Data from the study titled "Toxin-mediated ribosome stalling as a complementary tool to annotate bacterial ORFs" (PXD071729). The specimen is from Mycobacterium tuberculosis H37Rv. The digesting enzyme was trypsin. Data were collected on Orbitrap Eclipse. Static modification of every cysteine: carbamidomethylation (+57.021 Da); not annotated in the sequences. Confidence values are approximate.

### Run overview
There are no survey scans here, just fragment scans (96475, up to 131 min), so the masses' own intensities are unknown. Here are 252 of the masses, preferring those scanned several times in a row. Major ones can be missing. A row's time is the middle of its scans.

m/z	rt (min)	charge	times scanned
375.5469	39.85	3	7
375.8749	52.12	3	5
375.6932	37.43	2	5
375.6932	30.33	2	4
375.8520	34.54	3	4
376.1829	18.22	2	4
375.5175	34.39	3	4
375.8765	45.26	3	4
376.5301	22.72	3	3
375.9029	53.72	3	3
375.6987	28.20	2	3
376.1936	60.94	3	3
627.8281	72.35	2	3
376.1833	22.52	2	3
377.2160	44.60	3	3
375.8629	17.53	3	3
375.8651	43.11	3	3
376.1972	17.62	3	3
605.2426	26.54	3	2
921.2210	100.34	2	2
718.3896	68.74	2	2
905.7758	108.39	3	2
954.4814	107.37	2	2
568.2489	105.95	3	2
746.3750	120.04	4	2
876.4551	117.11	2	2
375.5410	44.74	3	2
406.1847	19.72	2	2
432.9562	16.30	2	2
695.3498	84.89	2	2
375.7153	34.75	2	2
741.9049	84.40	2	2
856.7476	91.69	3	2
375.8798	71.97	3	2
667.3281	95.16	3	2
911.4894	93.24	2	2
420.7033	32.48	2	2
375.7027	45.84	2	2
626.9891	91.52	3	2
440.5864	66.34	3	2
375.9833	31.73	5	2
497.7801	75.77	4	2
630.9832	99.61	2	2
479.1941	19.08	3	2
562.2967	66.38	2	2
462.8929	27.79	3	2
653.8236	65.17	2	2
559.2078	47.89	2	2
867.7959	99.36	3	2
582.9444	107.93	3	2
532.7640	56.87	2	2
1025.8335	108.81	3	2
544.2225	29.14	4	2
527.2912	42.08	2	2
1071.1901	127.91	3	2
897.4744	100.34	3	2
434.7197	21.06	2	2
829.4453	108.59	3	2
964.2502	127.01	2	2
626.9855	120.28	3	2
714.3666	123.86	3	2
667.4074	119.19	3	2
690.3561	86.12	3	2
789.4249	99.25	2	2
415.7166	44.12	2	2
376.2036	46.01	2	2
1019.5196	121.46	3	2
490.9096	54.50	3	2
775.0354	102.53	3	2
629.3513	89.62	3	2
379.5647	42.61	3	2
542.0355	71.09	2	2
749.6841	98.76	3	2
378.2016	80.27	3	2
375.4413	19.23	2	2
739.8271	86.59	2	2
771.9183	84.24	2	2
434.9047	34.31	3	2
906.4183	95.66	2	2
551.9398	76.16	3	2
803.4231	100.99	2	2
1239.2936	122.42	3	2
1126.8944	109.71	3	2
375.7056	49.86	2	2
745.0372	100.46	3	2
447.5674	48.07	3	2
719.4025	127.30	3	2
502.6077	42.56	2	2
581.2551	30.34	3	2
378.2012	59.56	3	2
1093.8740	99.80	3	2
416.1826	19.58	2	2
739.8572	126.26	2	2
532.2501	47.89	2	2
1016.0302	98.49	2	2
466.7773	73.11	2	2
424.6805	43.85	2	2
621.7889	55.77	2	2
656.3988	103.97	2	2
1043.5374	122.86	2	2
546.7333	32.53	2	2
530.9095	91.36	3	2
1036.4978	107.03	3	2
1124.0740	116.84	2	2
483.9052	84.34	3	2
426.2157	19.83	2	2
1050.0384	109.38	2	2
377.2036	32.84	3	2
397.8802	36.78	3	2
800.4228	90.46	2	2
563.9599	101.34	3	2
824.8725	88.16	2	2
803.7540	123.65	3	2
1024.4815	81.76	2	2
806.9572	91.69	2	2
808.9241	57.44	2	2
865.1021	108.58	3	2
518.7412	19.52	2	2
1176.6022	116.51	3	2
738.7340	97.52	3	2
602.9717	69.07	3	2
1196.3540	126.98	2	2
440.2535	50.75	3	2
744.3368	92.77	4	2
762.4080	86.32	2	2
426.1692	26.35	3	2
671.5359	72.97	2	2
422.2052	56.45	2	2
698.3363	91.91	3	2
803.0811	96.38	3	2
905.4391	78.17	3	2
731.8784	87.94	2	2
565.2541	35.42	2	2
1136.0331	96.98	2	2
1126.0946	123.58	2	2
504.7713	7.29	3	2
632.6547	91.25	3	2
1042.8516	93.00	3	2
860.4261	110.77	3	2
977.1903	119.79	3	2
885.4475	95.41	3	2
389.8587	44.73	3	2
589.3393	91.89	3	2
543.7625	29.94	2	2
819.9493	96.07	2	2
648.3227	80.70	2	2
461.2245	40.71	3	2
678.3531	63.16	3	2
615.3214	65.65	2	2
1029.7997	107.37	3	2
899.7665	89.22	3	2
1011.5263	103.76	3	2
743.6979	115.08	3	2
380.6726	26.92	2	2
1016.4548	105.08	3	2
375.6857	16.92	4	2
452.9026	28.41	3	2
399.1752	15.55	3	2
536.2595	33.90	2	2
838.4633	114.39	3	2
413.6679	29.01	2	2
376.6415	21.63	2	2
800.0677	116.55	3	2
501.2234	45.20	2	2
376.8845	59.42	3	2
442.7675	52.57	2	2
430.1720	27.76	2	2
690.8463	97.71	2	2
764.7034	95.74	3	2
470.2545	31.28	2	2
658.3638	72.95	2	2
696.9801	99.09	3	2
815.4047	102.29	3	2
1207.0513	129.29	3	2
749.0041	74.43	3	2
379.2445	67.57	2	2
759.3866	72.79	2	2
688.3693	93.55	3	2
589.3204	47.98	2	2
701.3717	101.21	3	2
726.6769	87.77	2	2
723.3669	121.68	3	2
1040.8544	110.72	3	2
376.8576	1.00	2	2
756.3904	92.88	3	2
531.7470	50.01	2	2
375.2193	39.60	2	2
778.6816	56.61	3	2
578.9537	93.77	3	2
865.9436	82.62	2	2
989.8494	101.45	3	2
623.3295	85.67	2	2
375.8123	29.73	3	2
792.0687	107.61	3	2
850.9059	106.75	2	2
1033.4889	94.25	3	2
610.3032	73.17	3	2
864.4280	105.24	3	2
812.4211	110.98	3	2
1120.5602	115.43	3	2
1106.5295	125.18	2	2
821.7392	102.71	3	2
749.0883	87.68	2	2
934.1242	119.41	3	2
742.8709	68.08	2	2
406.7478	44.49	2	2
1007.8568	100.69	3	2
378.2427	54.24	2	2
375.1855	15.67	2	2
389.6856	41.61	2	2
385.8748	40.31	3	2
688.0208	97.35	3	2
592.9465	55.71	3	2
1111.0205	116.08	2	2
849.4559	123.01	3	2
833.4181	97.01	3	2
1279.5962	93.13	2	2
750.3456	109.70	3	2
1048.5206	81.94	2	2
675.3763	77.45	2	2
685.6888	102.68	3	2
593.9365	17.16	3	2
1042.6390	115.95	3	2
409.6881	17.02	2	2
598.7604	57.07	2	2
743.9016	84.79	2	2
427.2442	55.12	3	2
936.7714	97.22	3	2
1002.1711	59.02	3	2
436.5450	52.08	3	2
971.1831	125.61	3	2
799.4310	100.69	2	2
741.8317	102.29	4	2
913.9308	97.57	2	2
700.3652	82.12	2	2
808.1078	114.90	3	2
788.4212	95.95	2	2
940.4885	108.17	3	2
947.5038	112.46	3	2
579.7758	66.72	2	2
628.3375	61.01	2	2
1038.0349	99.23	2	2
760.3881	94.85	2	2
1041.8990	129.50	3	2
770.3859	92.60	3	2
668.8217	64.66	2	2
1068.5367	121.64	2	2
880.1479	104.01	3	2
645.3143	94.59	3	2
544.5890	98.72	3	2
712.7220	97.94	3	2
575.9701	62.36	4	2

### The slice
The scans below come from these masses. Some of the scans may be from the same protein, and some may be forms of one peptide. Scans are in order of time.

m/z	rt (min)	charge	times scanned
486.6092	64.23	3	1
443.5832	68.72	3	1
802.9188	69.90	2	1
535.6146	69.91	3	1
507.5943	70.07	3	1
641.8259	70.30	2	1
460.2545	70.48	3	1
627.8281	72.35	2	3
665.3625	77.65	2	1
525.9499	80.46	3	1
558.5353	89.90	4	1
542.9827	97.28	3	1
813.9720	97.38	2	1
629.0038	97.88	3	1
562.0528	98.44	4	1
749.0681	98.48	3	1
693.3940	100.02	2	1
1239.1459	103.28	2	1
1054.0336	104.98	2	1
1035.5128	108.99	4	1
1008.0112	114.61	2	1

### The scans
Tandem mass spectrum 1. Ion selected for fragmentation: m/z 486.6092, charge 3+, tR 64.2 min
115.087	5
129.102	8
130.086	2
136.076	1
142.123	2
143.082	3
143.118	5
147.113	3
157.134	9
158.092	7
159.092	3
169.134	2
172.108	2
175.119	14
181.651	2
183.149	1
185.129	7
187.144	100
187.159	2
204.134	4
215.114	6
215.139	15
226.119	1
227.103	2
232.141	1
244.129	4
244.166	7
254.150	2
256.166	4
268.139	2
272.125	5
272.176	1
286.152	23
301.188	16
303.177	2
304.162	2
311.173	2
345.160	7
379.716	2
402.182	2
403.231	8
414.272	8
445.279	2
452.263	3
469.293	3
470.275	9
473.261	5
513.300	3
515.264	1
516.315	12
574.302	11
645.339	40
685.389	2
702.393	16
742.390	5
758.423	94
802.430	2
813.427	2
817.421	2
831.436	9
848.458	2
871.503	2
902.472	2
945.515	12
Matches: unknown

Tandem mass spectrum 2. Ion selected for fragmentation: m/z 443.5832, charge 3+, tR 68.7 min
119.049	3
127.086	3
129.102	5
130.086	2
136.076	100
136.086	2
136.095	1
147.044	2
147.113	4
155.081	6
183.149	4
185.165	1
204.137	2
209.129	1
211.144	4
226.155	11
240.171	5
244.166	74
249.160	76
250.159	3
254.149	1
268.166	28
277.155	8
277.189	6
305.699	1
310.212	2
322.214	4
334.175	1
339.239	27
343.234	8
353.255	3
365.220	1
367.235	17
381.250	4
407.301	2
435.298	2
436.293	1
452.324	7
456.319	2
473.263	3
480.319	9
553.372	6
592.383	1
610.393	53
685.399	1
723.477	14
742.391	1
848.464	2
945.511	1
Matches: {"NGVLPYLRPDGK": "probable"}
From: S-adenosylmethionine synthase (metK, P9WGV1)
Fragment assignments:
129.10,y(1)-18
130.09,y(1)-17
136.08,immonium Y
147.11,y(1)
204.14,y(2)
310.21,internal VLP
367.24,internal GVLP
473.26,y(8)^2+
685.40,y(6)
742.39,internal PYLRPD
848.46,y(7)
945.51,y(8)
Looks chimeric with: YLGPLVPK/2 at m/z 443.77, with y(2) 244.17, b(2) 277.16, b(3) 334.18, y(3) 343.23, y(4) 456.32, y(5) 553.37, y(6) 610.39, y(7) 723.48

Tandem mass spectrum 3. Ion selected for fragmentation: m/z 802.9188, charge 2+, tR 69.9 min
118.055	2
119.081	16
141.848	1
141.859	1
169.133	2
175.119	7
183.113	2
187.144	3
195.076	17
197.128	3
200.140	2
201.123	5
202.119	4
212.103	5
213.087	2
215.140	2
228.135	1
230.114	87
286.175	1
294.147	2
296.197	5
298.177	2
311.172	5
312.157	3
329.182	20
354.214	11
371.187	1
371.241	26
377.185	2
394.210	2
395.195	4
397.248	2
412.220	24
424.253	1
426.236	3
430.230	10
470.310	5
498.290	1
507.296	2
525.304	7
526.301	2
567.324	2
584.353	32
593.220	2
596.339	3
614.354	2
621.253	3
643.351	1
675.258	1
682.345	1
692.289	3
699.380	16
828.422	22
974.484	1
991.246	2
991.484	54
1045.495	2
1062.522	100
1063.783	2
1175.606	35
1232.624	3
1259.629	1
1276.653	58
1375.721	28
Matches: {"TQVTIAYEDNVPVR": "confident"}
From: S-adenosylmethionine synthase (metK, P9WGV1)
Fragment assignments:
169.13,internal VP-28
175.12,y(1)
183.11,internal VT-18
187.14,internal TI-28
197.13,internal VP
200.14,internal QV-28
201.12,internal VT
202.12,a(2)
212.10,b(2)-18
213.09,b(2)-17
215.14,internal TI
228.14,internal QV
230.11,b(2)
286.18,internal TIA
296.20,internal VPV
311.17,b(3)-18
312.16,b(3)-17
329.18,b(3)
354.21,y(3)-17
371.24,y(3)
412.22,b(4)-18
430.23,b(4)
470.31,y(4)
525.30,b(5)-18
567.32,y(5)-17
584.35,y(5)
596.34,b(6)-18
614.35,b(6)
699.38,y(6)
828.42,y(7)
991.48,y(8)
1045.50,y(9)-17
1062.52,y(9)
1175.61,y(10)
1259.63,y(11)-17
1276.65,y(11)
1375.72,y(12)

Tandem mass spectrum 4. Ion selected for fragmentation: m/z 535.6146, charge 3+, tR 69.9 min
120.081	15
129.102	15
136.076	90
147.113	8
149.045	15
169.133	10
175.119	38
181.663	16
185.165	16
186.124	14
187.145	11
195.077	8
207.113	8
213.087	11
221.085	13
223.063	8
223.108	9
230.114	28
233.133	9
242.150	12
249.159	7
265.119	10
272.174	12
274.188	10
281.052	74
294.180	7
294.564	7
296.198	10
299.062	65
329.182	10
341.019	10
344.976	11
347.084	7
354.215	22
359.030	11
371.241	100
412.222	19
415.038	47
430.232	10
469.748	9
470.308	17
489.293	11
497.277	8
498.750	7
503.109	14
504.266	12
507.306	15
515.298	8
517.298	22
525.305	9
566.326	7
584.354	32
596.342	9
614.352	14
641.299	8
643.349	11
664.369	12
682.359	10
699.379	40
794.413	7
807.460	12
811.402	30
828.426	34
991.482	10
The same neutral mass as scan 3, in a different charge state and at about the same time. Recurring here: that scan's b(6), y(1), y(3), y(4), y(5), y(6), y(7) and y(8).
Matches: {"TQVTIAYEDNVPVR": "confident"}
From: S-adenosylmethionine synthase (metK, P9WGV1)
Fragment assignments:
136.08,immonium Y
175.12,y(1)
186.12,y(3)^2+
213.09,b(2)-17
230.11,b(2)
274.19,y(2)
296.20,internal VPV
329.18,b(3)
354.22,y(3)-17
371.24,y(3)
412.22,b(4)-18
430.23,b(4)
470.31,y(4)
525.31,b(5)-18
584.35,y(5)
596.34,b(6)-18
614.35,b(6)
682.36,y(6)-17
699.38,y(6)
811.40,y(7)-17
828.43,y(7)
991.48,y(8)

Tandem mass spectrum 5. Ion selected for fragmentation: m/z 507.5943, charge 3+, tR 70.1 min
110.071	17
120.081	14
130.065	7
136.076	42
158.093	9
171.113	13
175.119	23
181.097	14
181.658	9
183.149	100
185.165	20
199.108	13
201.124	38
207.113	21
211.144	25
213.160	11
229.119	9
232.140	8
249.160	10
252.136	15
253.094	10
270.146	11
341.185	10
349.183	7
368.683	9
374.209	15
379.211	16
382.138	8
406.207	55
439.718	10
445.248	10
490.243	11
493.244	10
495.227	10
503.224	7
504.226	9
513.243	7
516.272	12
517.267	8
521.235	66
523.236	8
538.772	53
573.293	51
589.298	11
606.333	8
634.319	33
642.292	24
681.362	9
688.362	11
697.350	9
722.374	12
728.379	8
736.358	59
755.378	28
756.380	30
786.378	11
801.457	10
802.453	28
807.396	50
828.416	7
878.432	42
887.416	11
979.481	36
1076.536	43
Matches: {"PIYAPTAAYGHFGR": "confident"}
From: S-adenosylmethionine synthase (metK, P9WGV1)
Fragment assignments:
110.07,immonium H
120.08,immonium F
136.08,immonium Y
158.09,y(1)-17
171.11,internal PT-28
175.12,y(1)
181.10,internal PT-18
183.15,a(2)
199.11,internal PT
211.14,b(2)
232.14,y(2)
252.14,internal APT-18
270.15,internal APT
341.19,internal APTA
368.68,y(6)^2+
374.21,b(3)
379.21,y(3)
439.72,y(8)^2+
445.25,b(4)
490.24,y(9)^2+
516.27,y(4)
538.77,y(10)^2+
573.29,y(5)
736.36,y(6)
807.40,y(7)
878.43,y(8)
979.48,y(9)
1076.54,y(10)

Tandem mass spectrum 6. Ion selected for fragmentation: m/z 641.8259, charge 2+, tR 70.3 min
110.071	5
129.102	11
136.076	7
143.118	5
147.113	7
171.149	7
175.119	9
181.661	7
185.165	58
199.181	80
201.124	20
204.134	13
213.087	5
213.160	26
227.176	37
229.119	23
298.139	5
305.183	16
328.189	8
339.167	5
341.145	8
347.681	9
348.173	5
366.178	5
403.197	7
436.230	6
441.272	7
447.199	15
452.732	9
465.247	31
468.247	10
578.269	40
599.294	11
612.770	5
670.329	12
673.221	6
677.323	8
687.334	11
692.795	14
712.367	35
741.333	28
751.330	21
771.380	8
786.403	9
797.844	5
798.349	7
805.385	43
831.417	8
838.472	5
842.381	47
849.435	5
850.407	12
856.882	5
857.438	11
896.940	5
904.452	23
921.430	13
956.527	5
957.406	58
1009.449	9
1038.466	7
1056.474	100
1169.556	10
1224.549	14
Matches: {"IIVDTYGGW[+31.9898]AR": "probable"}
From: S-adenosylmethionine synthase (metK, P9WGV1)
Fragment assignments:
136.08,immonium Y
175.12,y(1)
185.17,internal IV-28
199.18,a(2)
213.16,internal IV
227.18,b(2)
328.19,internal IVD
441.27,b(4)
447.20,y(3)-17
578.27,y(5)
741.33,y(6)
842.38,y(7)
957.41,y(8)
1038.47,y(9)-18
1056.47,y(9)
1169.56,y(10)

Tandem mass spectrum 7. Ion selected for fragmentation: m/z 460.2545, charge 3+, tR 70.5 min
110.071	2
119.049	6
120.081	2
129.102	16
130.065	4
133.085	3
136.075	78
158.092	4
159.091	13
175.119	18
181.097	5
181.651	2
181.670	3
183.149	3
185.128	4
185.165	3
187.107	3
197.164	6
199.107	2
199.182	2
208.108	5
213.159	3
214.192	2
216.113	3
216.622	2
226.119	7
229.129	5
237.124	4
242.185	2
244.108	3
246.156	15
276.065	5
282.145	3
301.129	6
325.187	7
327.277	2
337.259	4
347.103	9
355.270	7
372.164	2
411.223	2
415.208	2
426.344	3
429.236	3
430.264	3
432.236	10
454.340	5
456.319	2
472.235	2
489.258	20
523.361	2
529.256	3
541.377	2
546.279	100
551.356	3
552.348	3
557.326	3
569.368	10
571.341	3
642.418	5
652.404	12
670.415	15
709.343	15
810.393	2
Matches: {"KIIVDTYGGWAR": "confident"}
From: S-adenosylmethionine synthase (metK, P9WGV1)
Fragment assignments:
136.08,immonium Y
158.09,y(1)-17
159.09,immonium W
175.12,y(1)
185.17,internal IV-28
208.11,y(3)-17^2+
213.16,internal IV
214.19,a(2)
216.11,internal GW-28
216.62,y(3)^2+
229.13,y(2)-17
242.19,b(2)
244.11,internal GW
246.16,y(2)
301.13,internal GGW
327.28,a(3)
337.26,b(3)-18
355.27,b(3)
372.16,internal GGWA
415.21,y(3)-17
426.34,a(4)
429.24,internal IVDT
432.24,y(3)
454.34,b(4)
472.24,y(4)-17
489.26,y(4)
529.26,y(5)-17
546.28,y(5)
551.36,b(5)-18
569.37,b(5)
642.42,a(6)
652.40,b(6)-18
670.42,b(6)
709.34,y(6)
810.39,y(7)

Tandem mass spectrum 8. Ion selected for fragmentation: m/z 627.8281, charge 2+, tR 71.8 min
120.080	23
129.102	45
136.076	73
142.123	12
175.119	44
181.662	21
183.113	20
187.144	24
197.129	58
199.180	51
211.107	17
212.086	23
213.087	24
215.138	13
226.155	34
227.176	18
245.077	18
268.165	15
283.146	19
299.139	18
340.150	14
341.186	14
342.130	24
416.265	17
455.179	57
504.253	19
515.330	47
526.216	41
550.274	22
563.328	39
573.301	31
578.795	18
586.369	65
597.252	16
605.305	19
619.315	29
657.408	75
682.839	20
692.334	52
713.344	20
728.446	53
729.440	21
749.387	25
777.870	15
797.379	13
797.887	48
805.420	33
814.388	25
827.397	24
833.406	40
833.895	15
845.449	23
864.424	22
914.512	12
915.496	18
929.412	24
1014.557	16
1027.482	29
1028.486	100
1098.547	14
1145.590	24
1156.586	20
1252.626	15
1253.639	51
Compared with scan 6, this peptide measures about 28.00 Da lighter. Recurring here: scan 6's b(2) and y(1). Moved by the same mass: that scan's y(5) to 550.27, y(6) to 713.34, y(7) to 814.39, y(8) to 929.41, y(9) to 1028.49.
Matches: {"IIVDTYGGW[+3.9949]AR": "probable"}
From: S-adenosylmethionine synthase (metK, P9WGV1)
Fragment assignments:
136.08,immonium Y
175.12,y(1)
199.18,a(2)
227.18,b(2)
550.27,y(5)
619.32,parent-17^2+
713.34,y(6)
814.39,y(7)
929.41,y(8)
1028.49,y(9)

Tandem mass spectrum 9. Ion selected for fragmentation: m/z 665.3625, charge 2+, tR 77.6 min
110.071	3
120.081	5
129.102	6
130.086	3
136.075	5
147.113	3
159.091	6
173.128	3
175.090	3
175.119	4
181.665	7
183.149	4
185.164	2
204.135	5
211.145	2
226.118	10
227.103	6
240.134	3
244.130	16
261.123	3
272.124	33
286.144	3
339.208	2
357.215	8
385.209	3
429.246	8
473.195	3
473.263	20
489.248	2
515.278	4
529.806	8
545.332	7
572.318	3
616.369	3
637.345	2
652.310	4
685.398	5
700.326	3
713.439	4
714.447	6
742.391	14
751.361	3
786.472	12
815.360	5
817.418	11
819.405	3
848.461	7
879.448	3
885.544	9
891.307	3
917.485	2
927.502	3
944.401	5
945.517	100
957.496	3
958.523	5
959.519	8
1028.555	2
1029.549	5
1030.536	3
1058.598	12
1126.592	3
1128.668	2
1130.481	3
Compared with scan 2, the neutral mass is about 0.98 Da heavier. Shared peaks include scan 2's y(1), y(2), y(6), y(7), y(8) and y(8)^2+.
Matches: {"N[+0.9840]GVLPYLRPDGK": "confident"}
From: S-adenosylmethionine synthase (metK, P9WGV1)
Fragment assignments:
129.10,y(1)-18
130.09,y(1)-17
136.08,immonium Y
147.11,y(1)
183.15,internal LP-28
204.14,y(2)
211.15,internal LP
244.13,a(3)
261.12,internal PY
272.12,b(3)
357.22,a(4)
385.21,b(4)
473.26,y(8)^2+
529.81,y(9)^2+
572.32,y(5)
685.40,y(6)
742.39,internal PYLRPD
848.46,y(7)
927.50,y(8)-18
945.52,y(8)
1058.60,y(9)
1126.59,b(10)

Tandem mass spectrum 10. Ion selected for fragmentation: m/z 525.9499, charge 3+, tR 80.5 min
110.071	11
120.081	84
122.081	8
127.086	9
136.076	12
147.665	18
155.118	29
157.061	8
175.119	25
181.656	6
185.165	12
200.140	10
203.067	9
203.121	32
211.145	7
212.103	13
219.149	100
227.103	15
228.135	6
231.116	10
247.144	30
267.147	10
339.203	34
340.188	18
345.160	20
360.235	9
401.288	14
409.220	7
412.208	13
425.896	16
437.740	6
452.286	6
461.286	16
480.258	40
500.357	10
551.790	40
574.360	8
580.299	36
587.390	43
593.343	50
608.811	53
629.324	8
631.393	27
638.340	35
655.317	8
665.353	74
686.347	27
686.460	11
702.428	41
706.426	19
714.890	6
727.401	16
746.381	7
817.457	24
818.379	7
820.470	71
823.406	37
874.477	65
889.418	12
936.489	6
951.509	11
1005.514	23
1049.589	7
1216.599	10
Matches: {"FVLGGPMGDAGLTGRK": "confident"}
From: S-adenosylmethionine synthase (metK, P9WGV1)
Fragment assignments:
120.08,immonium F
212.10,internal GGP
219.15,a(2)
228.14,internal LGG
247.14,b(2)
360.24,b(3)
437.74,y(9)^2+
461.29,y(4)
551.79,y(11)^2+
574.36,y(5)
580.30,y(12)^2+
608.81,y(13)^2+
631.39,y(6)
665.35,y(14)^2+
702.43,y(7)
714.89,y(15)^2+
817.46,y(8)
874.48,y(9)
1005.51,y(10)
1216.60,b(13)
Looks chimeric with: VMNLIAAYR/2 at m/z 525.79, with y(1) 175.12, b(2) 231.12, b(3) 345.16, y(3) 409.22, y(4) 480.26, y(5) 593.34, y(6) 706.43, y(7) 820.47, y(8) 951.51

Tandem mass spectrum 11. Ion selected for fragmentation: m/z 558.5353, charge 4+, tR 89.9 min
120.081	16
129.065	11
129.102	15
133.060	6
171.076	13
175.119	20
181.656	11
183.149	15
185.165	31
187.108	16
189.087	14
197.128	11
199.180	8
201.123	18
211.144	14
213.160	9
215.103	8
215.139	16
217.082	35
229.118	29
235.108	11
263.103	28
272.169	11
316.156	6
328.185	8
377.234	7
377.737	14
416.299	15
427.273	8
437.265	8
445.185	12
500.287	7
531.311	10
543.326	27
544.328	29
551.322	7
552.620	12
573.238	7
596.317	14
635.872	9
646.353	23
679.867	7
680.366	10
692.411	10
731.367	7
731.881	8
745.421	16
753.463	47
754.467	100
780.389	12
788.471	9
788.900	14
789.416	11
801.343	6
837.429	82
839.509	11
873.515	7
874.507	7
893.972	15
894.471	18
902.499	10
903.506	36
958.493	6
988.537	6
Matches: {"TDVELPW[+31.9898]EQLDKVDDLKR": "probable"}
From: S-adenosylmethionine synthase (metK, P9WGV1)
Fragment assignments:
175.12,y(1)
189.09,a(2)
217.08,b(2)
416.30,y(3)
437.27,y(7)^2+
551.32,y(9)^2+
596.32,y(14)^3+
646.35,y(5)
679.87,y(11)^2+
680.37,y(11)^2+ iso1
745.42,y(6)
780.39,y(12)-17^2+
788.90,y(12)^2+
801.34,internal PW[+31.9898]EQLD
837.43,y(13)^2+
873.52,y(7)
893.97,y(14)^2+
894.47,y(14)^2+ iso1
958.49,y(15)^2+
988.54,y(8)

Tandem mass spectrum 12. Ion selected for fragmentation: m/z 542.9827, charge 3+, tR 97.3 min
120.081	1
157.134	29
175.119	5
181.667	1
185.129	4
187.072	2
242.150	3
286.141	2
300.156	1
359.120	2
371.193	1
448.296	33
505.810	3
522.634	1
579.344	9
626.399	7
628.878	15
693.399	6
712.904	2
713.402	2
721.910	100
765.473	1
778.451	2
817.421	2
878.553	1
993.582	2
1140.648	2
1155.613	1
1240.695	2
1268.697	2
Matches: {"AIGEVFDLRPGAIIR": "confident"}
From: S-adenosylmethionine synthase (metK, P9WGV1)
Fragment assignments:
120.08,immonium F
157.13,a(2)
175.12,y(1)
185.13,b(2)
187.07,internal GE
242.15,b(3)
286.14,internal GEV
300.16,internal IGE
371.19,b(4)
448.30,y(8)^2+
505.81,y(9)^2+
579.34,y(10)^2+
626.40,y(6)
628.88,y(11)^2+
693.40,y(12)^2+
712.90,y(13)-18^2+
713.40,y(13)-17^2+
721.91,y(13)^2+
765.47,y(7)-17
778.45,y(14)^2+
878.55,y(8)-17
993.58,y(9)-17
1140.65,y(10)-17
1155.61,b(11)

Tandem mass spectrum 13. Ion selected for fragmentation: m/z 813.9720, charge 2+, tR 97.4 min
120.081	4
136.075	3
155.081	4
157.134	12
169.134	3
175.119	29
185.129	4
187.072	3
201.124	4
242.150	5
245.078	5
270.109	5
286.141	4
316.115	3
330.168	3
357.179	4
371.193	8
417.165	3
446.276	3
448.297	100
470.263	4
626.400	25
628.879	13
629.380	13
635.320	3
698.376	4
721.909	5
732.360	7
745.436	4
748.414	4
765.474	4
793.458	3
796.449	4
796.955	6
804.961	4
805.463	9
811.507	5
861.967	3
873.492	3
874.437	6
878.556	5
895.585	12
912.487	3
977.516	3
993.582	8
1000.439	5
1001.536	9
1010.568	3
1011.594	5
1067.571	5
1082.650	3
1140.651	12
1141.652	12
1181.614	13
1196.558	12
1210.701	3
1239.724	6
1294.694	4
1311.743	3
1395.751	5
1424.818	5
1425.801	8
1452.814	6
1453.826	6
Same neutral mass as scan 12, in a different charge state and at about the same time. The peaks in common include scan 12's b(2), b(3), b(4), y(1), y(6), y(8)^2+, y(11)^2+ and y(13)^2+.
Matches: {"AIGEVFDLRPGAIIR": "confident"}
From: S-adenosylmethionine synthase (metK, P9WGV1)
Fragment assignments:
120.08,immonium F
155.08,internal PG
157.13,a(2)
175.12,y(1)
185.13,b(2)
187.07,internal GE
242.15,b(3)
286.14,internal GEV
371.19,b(4)
448.30,y(8)^2+
470.26,b(5)
626.40,y(6)
628.88,y(11)^2+
629.38,y(11)^2+ iso1
721.91,y(13)^2+
732.36,b(7)
765.47,y(7)-17
804.96,parent-18^2+
805.46,parent-17^2+
878.56,y(8)-17
895.59,y(8)
993.58,y(9)-17
1001.54,b(9)
1140.65,y(10)-17
1141.65,y(10)-17 iso1
1239.72,y(11)-17
1452.81,b(14)
1453.83,b(14) iso1
Looks chimeric with: ATDEAETVEVTINGHQWLTGLR/3 at m/z 814.08, with b(4) 417.17, y(4) 446.28, y(6) 745.44, y(7) 873.49, y(9) 1067.57, y(10) 1181.61, y(12) 1395.75

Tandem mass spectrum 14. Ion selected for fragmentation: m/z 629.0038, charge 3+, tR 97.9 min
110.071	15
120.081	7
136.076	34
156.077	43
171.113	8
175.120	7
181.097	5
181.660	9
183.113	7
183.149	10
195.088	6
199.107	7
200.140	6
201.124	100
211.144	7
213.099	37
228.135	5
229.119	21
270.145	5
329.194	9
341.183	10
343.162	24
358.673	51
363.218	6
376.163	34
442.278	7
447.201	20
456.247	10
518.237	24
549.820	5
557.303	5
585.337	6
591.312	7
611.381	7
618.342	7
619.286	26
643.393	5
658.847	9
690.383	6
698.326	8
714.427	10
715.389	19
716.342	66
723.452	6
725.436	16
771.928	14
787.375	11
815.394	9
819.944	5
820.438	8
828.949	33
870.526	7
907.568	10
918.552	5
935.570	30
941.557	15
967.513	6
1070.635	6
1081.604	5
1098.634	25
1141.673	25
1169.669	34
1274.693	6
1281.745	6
Matches: {"DLNLLRPIYAPTAAYGH": "confident"}
From: S-adenosylmethionine synthase (metK, P9WGV1)
Fragment assignments:
110.07,immonium H
136.08,immonium Y
156.08,y(1)
171.11,internal PT-28
181.10,internal PT-18
183.15,internal PI-28
195.09,y(2)-18
199.11,internal PT
200.14,internal LN-28
201.12,a(2)
211.14,internal PI
213.10,y(2)
228.14,internal LN
229.12,b(2)
270.15,internal APT
341.18,internal APTA
343.16,b(3)
358.67,y(7)^2+
363.22,b(6)^2+
376.16,y(3)
447.20,y(4)
456.25,b(4)
518.24,y(5)
549.82,b(9)^2+
585.34,b(10)^2+
619.29,y(6)
658.85,y(12)^2+
698.33,y(7)-18
715.39,y(13)^2+
716.34,y(7)
725.44,b(6)
771.93,y(14)^2+
787.38,y(8)
819.94,y(15)-18^2+
820.44,y(15)-17^2+
828.95,y(15)^2+
918.55,b(8)-17
935.57,b(8)
1070.64,a(9)
1081.60,b(9)-17
1098.63,b(9)
1141.67,a(10)
1169.67,b(10)

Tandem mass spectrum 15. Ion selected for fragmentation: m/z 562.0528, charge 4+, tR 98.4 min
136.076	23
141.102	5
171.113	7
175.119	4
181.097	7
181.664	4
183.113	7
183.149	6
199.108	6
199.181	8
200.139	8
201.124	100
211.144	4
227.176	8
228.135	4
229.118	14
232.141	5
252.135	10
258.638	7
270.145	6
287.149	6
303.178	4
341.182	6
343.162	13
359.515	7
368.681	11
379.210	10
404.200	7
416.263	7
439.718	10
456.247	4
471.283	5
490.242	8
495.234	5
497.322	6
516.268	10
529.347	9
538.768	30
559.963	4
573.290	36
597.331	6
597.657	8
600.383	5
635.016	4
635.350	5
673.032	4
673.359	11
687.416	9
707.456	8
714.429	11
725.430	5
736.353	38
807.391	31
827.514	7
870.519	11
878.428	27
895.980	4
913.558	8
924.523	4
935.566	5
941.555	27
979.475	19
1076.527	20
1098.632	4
Against scan 14, the neutral mass is about 360.19 Da heavier. Shared peaks include scan 14's b(2), b(3), b(4), b(6), b(8) and b(9). Moved by the same mass: scan 14's y(1) to 516.27 (y(4) here), y(2) to 573.29 (y(5) here), y(3) to 736.35 (y(6) here), y(4) to 807.39 (y(7) here), y(5) to 878.43 (y(8) here).
Matches: {"DLNLLRPIYAPTAAYGHFGR": "confident"}
From: S-adenosylmethionine synthase (metK, P9WGV1)
Fragment assignments:
136.08,immonium Y
171.11,internal PT-28
175.12,y(1)
181.10,internal PT-18
183.15,internal PI-28
199.11,internal PT
199.18,internal LL-28
200.14,internal LN-28
201.12,a(2)
211.14,internal PI
227.18,internal LL
228.14,internal LN
229.12,b(2)
232.14,y(2)
252.14,internal APT-18
258.64,y(4)^2+
270.15,internal APT
287.15,y(5)^2+
341.18,internal APTA
343.16,b(3)
359.52,y(10)^3+
368.68,y(6)^2+
379.21,y(3)
404.20,y(7)^2+
439.72,y(8)^2+
456.25,b(4)
490.24,y(9)^2+
497.32,internal NLLR
516.27,y(4)
538.77,y(10)^2+
573.29,y(5)
635.02,y(17)^3+
635.35,y(17)^3+ iso1
673.03,y(18)^3+
725.43,b(6)
736.35,y(6)
807.39,y(7)
878.43,y(8)
935.57,b(8)
979.48,y(9)
1076.53,y(10)
1098.63,b(9)

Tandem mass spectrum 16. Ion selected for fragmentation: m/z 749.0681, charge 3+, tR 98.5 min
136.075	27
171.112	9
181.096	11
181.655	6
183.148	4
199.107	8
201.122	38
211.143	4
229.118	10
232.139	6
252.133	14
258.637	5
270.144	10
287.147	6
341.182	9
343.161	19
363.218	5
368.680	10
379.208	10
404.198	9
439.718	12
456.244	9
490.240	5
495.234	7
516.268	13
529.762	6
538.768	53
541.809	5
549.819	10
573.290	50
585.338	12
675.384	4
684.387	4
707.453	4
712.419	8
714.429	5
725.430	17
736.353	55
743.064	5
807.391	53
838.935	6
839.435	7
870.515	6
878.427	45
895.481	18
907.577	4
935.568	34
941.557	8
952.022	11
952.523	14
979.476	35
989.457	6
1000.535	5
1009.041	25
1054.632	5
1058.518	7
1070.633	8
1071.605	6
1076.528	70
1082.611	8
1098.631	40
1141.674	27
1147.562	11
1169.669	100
Same neutral mass as scan 15, in a different charge state and at about the same time. Recurring here: scan 15's y(7), y(7)^2+, y(8), y(8)^2+, y(9), y(9)^2+, y(10) and y(10)^2+.
Matches: {"DLNLLRPIYAPTAAYGHFGR": "confident"}
From: S-adenosylmethionine synthase (metK, P9WGV1)
Fragment assignments:
136.08,immonium Y
171.11,internal PT-28
181.10,internal PT-18
183.15,internal PI-28
199.11,internal PT
201.12,a(2)
211.14,internal PI
229.12,b(2)
232.14,y(2)
252.13,internal APT-18
258.64,y(4)^2+
270.14,internal APT
287.15,y(5)^2+
341.18,internal APTA
343.16,b(3)
363.22,b(6)^2+
368.68,y(6)^2+
379.21,y(3)
404.20,y(7)^2+
439.72,y(8)^2+
456.24,b(4)
490.24,y(9)^2+
516.27,y(4)
529.76,y(10)-18^2+
538.77,y(10)^2+
549.82,b(9)^2+
573.29,y(5)
585.34,b(10)^2+
675.38,b(12)-18^2+
684.39,b(12)^2+
725.43,b(6)
736.35,y(6)
743.06,parent-18^3+
807.39,y(7)
838.94,y(15)^2+
839.44,y(15)^2+ iso1
878.43,y(8)
895.48,y(16)^2+
907.58,a(8)
935.57,b(8)
952.02,y(17)^2+
952.52,y(17)^2+ iso1
979.48,y(9)
1000.54,y(18)-17^2+
1009.04,y(18)^2+
1058.52,y(10)-18
1070.63,a(9)
1076.53,y(10)
1098.63,b(9)
1141.67,a(10)
1147.56,y(11)
1169.67,b(10)

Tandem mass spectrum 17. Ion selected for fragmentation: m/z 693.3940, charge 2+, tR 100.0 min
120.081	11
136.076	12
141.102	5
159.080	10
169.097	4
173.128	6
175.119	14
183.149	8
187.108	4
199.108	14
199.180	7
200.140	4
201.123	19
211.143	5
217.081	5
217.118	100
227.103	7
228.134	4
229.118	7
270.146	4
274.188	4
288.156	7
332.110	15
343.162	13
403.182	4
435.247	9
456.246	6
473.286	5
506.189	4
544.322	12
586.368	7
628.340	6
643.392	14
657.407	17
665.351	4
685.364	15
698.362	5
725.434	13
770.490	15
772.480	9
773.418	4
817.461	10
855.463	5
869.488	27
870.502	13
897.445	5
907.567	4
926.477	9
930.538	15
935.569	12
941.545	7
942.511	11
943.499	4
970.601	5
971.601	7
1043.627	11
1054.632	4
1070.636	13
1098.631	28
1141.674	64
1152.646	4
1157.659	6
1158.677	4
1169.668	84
Relative to scan 14, this peptide measures about 499.22 Da lighter. Shared peaks include that scan's b(2), b(3), b(4), b(6), b(8), b(9) and b(10). Shifted by that mass: scan 14's y(7) to 217.12 (y(2) here), y(8) to 288.16 (y(3) here).
Matches: {"DLNLLRPIYAPT": "confident"}
From: S-adenosylmethionine synthase (metK, P9WGV1)
Fragment assignments:
136.08,immonium Y
141.10,internal AP-28
169.10,internal AP
183.15,internal PI-28
199.11,y(2)-18
200.14,internal LN-28
201.12,a(2)
211.14,internal PI
217.12,y(2)
228.13,internal LN
229.12,b(2)
270.15,y(3)-18
288.16,y(3)
343.16,b(3)
456.25,b(4)
725.43,b(6)
817.46,y(7)
930.54,y(8)
935.57,b(8)
1043.63,y(9)
1070.64,a(9)
1098.63,b(9)
1141.67,a(10)
1152.65,b(10)-17
1157.66,y(10)
1169.67,b(10)

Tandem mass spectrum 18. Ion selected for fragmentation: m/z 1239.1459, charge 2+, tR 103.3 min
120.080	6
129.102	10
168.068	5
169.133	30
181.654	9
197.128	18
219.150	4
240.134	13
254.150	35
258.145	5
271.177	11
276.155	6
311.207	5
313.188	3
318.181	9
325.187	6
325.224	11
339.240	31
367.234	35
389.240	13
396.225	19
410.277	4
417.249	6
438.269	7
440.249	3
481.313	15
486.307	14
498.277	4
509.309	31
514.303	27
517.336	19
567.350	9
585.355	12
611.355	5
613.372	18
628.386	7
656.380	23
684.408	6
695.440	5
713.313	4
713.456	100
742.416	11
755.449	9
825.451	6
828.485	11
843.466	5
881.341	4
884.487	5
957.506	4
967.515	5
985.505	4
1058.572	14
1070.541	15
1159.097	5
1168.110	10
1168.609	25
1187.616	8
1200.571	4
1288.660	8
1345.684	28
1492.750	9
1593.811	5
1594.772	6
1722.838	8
Matches: {"AAPVGLFVETFGTETEDPVKIEK": "confident"}
From: S-adenosylmethionine synthase (metK, P9WGV1)
Fragment assignments:
120.08,immonium F
129.10,y(1)-18
169.13,internal PV-28
197.13,internal PV
240.13,b(3)
254.15,internal PVG
258.15,y(2)-18
276.16,y(2)
318.18,internal GLF
325.19,internal APVG
325.22,internal PVK
367.23,internal PVGL
389.24,y(3)
396.23,b(5)
417.25,internal VGLF
440.25,internal DPVK
481.31,a(6)
509.31,b(6)
514.30,internal PVGLF
517.34,y(4)
567.35,internal PVKIE
613.37,internal PVGLFV
628.39,a(7)
656.38,b(7)
695.44,y(6)-18
713.46,y(6)
755.45,b(8)
828.49,y(7)
884.49,b(9)
967.52,b(10)-18
1058.57,y(9)
1159.10,y(21)-18^2+
1168.11,y(21)^2+
1168.61,y(21)^2+ iso1
1187.62,y(10)
1288.66,y(11)
1345.68,y(12)
1492.75,y(13)
1593.81,y(14)
1722.84,y(15)

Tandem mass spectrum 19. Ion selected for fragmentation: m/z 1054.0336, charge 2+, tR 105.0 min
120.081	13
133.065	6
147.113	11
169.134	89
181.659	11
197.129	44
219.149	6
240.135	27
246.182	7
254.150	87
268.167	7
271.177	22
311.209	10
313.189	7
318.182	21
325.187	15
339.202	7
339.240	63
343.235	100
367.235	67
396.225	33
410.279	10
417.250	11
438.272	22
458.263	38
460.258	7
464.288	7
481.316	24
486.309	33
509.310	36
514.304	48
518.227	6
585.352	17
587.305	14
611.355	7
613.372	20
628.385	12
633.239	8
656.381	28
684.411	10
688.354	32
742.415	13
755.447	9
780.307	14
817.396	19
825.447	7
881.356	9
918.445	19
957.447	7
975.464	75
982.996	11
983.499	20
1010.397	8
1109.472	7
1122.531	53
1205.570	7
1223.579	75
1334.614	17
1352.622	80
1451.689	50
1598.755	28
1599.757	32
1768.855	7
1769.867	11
Against scan 18, this peptide measures about 370.22 Da lighter. Recurring here: that scan's b(3), b(5), b(6), b(7) and b(8). Moved by the same mass: scan 18's y(4) to 147.11 (y(1) here), y(6) to 343.24 (y(3) here), y(7) to 458.26 (y(4) here), y(9) to 688.35 (y(6) here), y(10) to 817.40 (y(7) here).
Matches: {"AAPVGLFVETFGTETEDPVK": "confident"}
From: S-adenosylmethionine synthase (metK, P9WGV1)
Fragment assignments:
120.08,immonium F
147.11,y(1)
169.13,internal PV-28
197.13,internal PV
240.14,b(3)
246.18,y(2)
254.15,internal PVG
268.17,internal APV
311.21,a(4)
318.18,internal GLF
325.19,internal APVG
339.20,b(4)
343.24,y(3)
367.24,internal PVGL
396.23,b(5)
417.25,internal VGLF
458.26,y(4)
481.32,a(6)
509.31,b(6)
514.30,internal PVGLF
587.31,y(5)
613.37,internal PVGLFV
628.39,a(7)
656.38,b(7)
688.35,y(6)
755.45,b(8)
817.40,y(7)
918.45,y(8)
957.45,y(9)-18
975.46,y(9)
983.00,y(18)^2+
983.50,y(18)^2+ iso1
1122.53,y(10)
1205.57,y(11)-18
1223.58,y(11)
1334.61,y(12)-18
1352.62,y(12)
1451.69,y(13)
1598.76,y(14)
1599.76,y(14) iso1
1768.86,y(16)
1769.87,y(16) iso1

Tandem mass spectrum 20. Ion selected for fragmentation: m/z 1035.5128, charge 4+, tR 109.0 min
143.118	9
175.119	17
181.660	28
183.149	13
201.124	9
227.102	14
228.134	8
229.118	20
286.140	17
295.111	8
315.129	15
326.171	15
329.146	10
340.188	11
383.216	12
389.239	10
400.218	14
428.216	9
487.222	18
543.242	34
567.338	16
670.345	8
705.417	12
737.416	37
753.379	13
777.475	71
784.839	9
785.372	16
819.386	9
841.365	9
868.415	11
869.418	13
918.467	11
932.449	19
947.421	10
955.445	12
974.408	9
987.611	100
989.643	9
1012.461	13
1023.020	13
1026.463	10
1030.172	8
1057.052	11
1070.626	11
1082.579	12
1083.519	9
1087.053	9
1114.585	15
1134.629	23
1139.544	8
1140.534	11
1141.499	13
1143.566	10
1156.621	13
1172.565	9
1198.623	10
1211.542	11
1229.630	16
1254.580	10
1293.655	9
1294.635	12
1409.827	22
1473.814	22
Matches: {"VEGAADPLDSQGAGDQGLM[+15.9949]FGYAINATPELM[+15.9949]PLPIALAHR": "probable"}
From: S-adenosylmethionine synthase (metK, P9WGV1)
Fragment assignments:
175.12,y(1)
201.12,a(2)
227.10,internal PE
228.13,internal IN
229.12,b(2)
286.14,b(3)
295.11,internal M[+15.9949]F
315.13,internal GAAD
326.17,internal DPL
329.15,internal EGAA
340.19,internal PEL
383.22,y(3)
389.24,y(7)^2+
400.22,a(5)
428.22,b(5)
487.22,internal PELM[+15.9949]
543.24,b(6)
567.34,y(5)
705.42,y(13)-64^2+
737.42,y(13)^2+
753.38,b(8)
777.48,y(7)
868.42,b(9)
955.45,b(10)
987.61,y(9)
1082.58,y(20)^2+
1134.63,y(10)
1140.53,b(12)
1211.54,b(13)
1229.63,y(22)^2+
1409.83,y(13)-64
1473.81,y(13)

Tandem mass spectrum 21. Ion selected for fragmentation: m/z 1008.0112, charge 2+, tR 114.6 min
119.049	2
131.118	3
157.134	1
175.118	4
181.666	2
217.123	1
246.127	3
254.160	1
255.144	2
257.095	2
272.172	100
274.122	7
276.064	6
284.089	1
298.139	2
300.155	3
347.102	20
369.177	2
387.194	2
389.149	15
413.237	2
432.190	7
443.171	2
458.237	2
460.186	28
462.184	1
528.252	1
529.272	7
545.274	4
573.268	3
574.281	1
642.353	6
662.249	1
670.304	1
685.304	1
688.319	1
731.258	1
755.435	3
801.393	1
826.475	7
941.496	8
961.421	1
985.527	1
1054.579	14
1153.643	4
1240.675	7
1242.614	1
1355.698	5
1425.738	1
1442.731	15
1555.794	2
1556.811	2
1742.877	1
Matches: {"ICDAISDSVLDALLAADPR": "confident"}
From: S-adenosylmethionine synthase (metK, P9WGV1)
Fragment assignments:
175.12,y(1)
246.13,a(2)
254.16,y(2)-18
255.14,y(2)-17
272.17,y(2)
274.12,b(2)
276.06,internal CD
300.16,internal DAI
347.10,internal CDA
387.19,y(3)
389.15,b(3)
413.24,internal LDAL
432.19,a(4)
458.24,y(4)
460.19,b(4)
529.27,y(5)
545.27,a(5)
573.27,b(5)
642.35,y(6)
755.44,y(7)
826.48,y(8)
941.50,y(9)
961.42,b(9)
1054.58,y(10)
1153.64,y(11)
1240.68,y(12)
1355.70,y(13)
1425.74,y(14)-17
1442.73,y(14)
1555.79,y(15)

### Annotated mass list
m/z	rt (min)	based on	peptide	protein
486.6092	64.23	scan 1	unlabelled	-
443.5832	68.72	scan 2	NGVLPYLRPDGK	metK
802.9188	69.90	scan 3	TQVTIAYEDNVPVR	metK
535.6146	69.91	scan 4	TQVTIAYEDNVPVR	metK
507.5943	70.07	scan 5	PIYAPTAAYGHFGR	metK
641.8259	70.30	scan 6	IIVDTYGGW[+31.9898]AR	metK
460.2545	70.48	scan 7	KIIVDTYGGWAR	metK
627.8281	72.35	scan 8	IIVDTYGGW[+3.9949]AR	metK
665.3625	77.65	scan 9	N[+0.9840]GVLPYLRPDGK	metK
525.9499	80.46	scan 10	FVLGGPMGDAGLTGRK	metK
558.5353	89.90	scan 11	TDVELPW[+31.9898]EQLDKVDDLKR	metK
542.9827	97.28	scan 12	AIGEVFDLRPGAIIR	metK
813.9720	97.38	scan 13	AIGEVFDLRPGAIIR	metK
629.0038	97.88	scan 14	DLNLLRPIYAPTAAYGH	metK
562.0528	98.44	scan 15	DLNLLRPIYAPTAAYGHFGR	metK
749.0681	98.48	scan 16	DLNLLRPIYAPTAAYGHFGR	metK
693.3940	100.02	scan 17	DLNLLRPIYAPT	metK
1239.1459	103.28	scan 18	AAPVGLFVETFGTETEDPVKIEK	metK
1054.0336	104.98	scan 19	AAPVGLFVETFGTETEDPVK	metK
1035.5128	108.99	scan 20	VEGAADPLDSQGAGDQGLM[+15.9949]FGYAINATPELM[+15.9949]PLPIALAHR	metK
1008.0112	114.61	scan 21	ICDAISDSVLDALLAADPR	metK

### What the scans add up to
- Scans 2, 3, 4, 5, 6, 7, 8, 9, 10, 11, 12, 13, 14, 15, 16, 17, 18, 19, 20 and 21: 15 peptides of S-adenosylmethionine synthase (metK, P9WGV1). These scans cover residues 21-39, 120-159, 170-195, 251-277 and 326-401 of its 403 residues.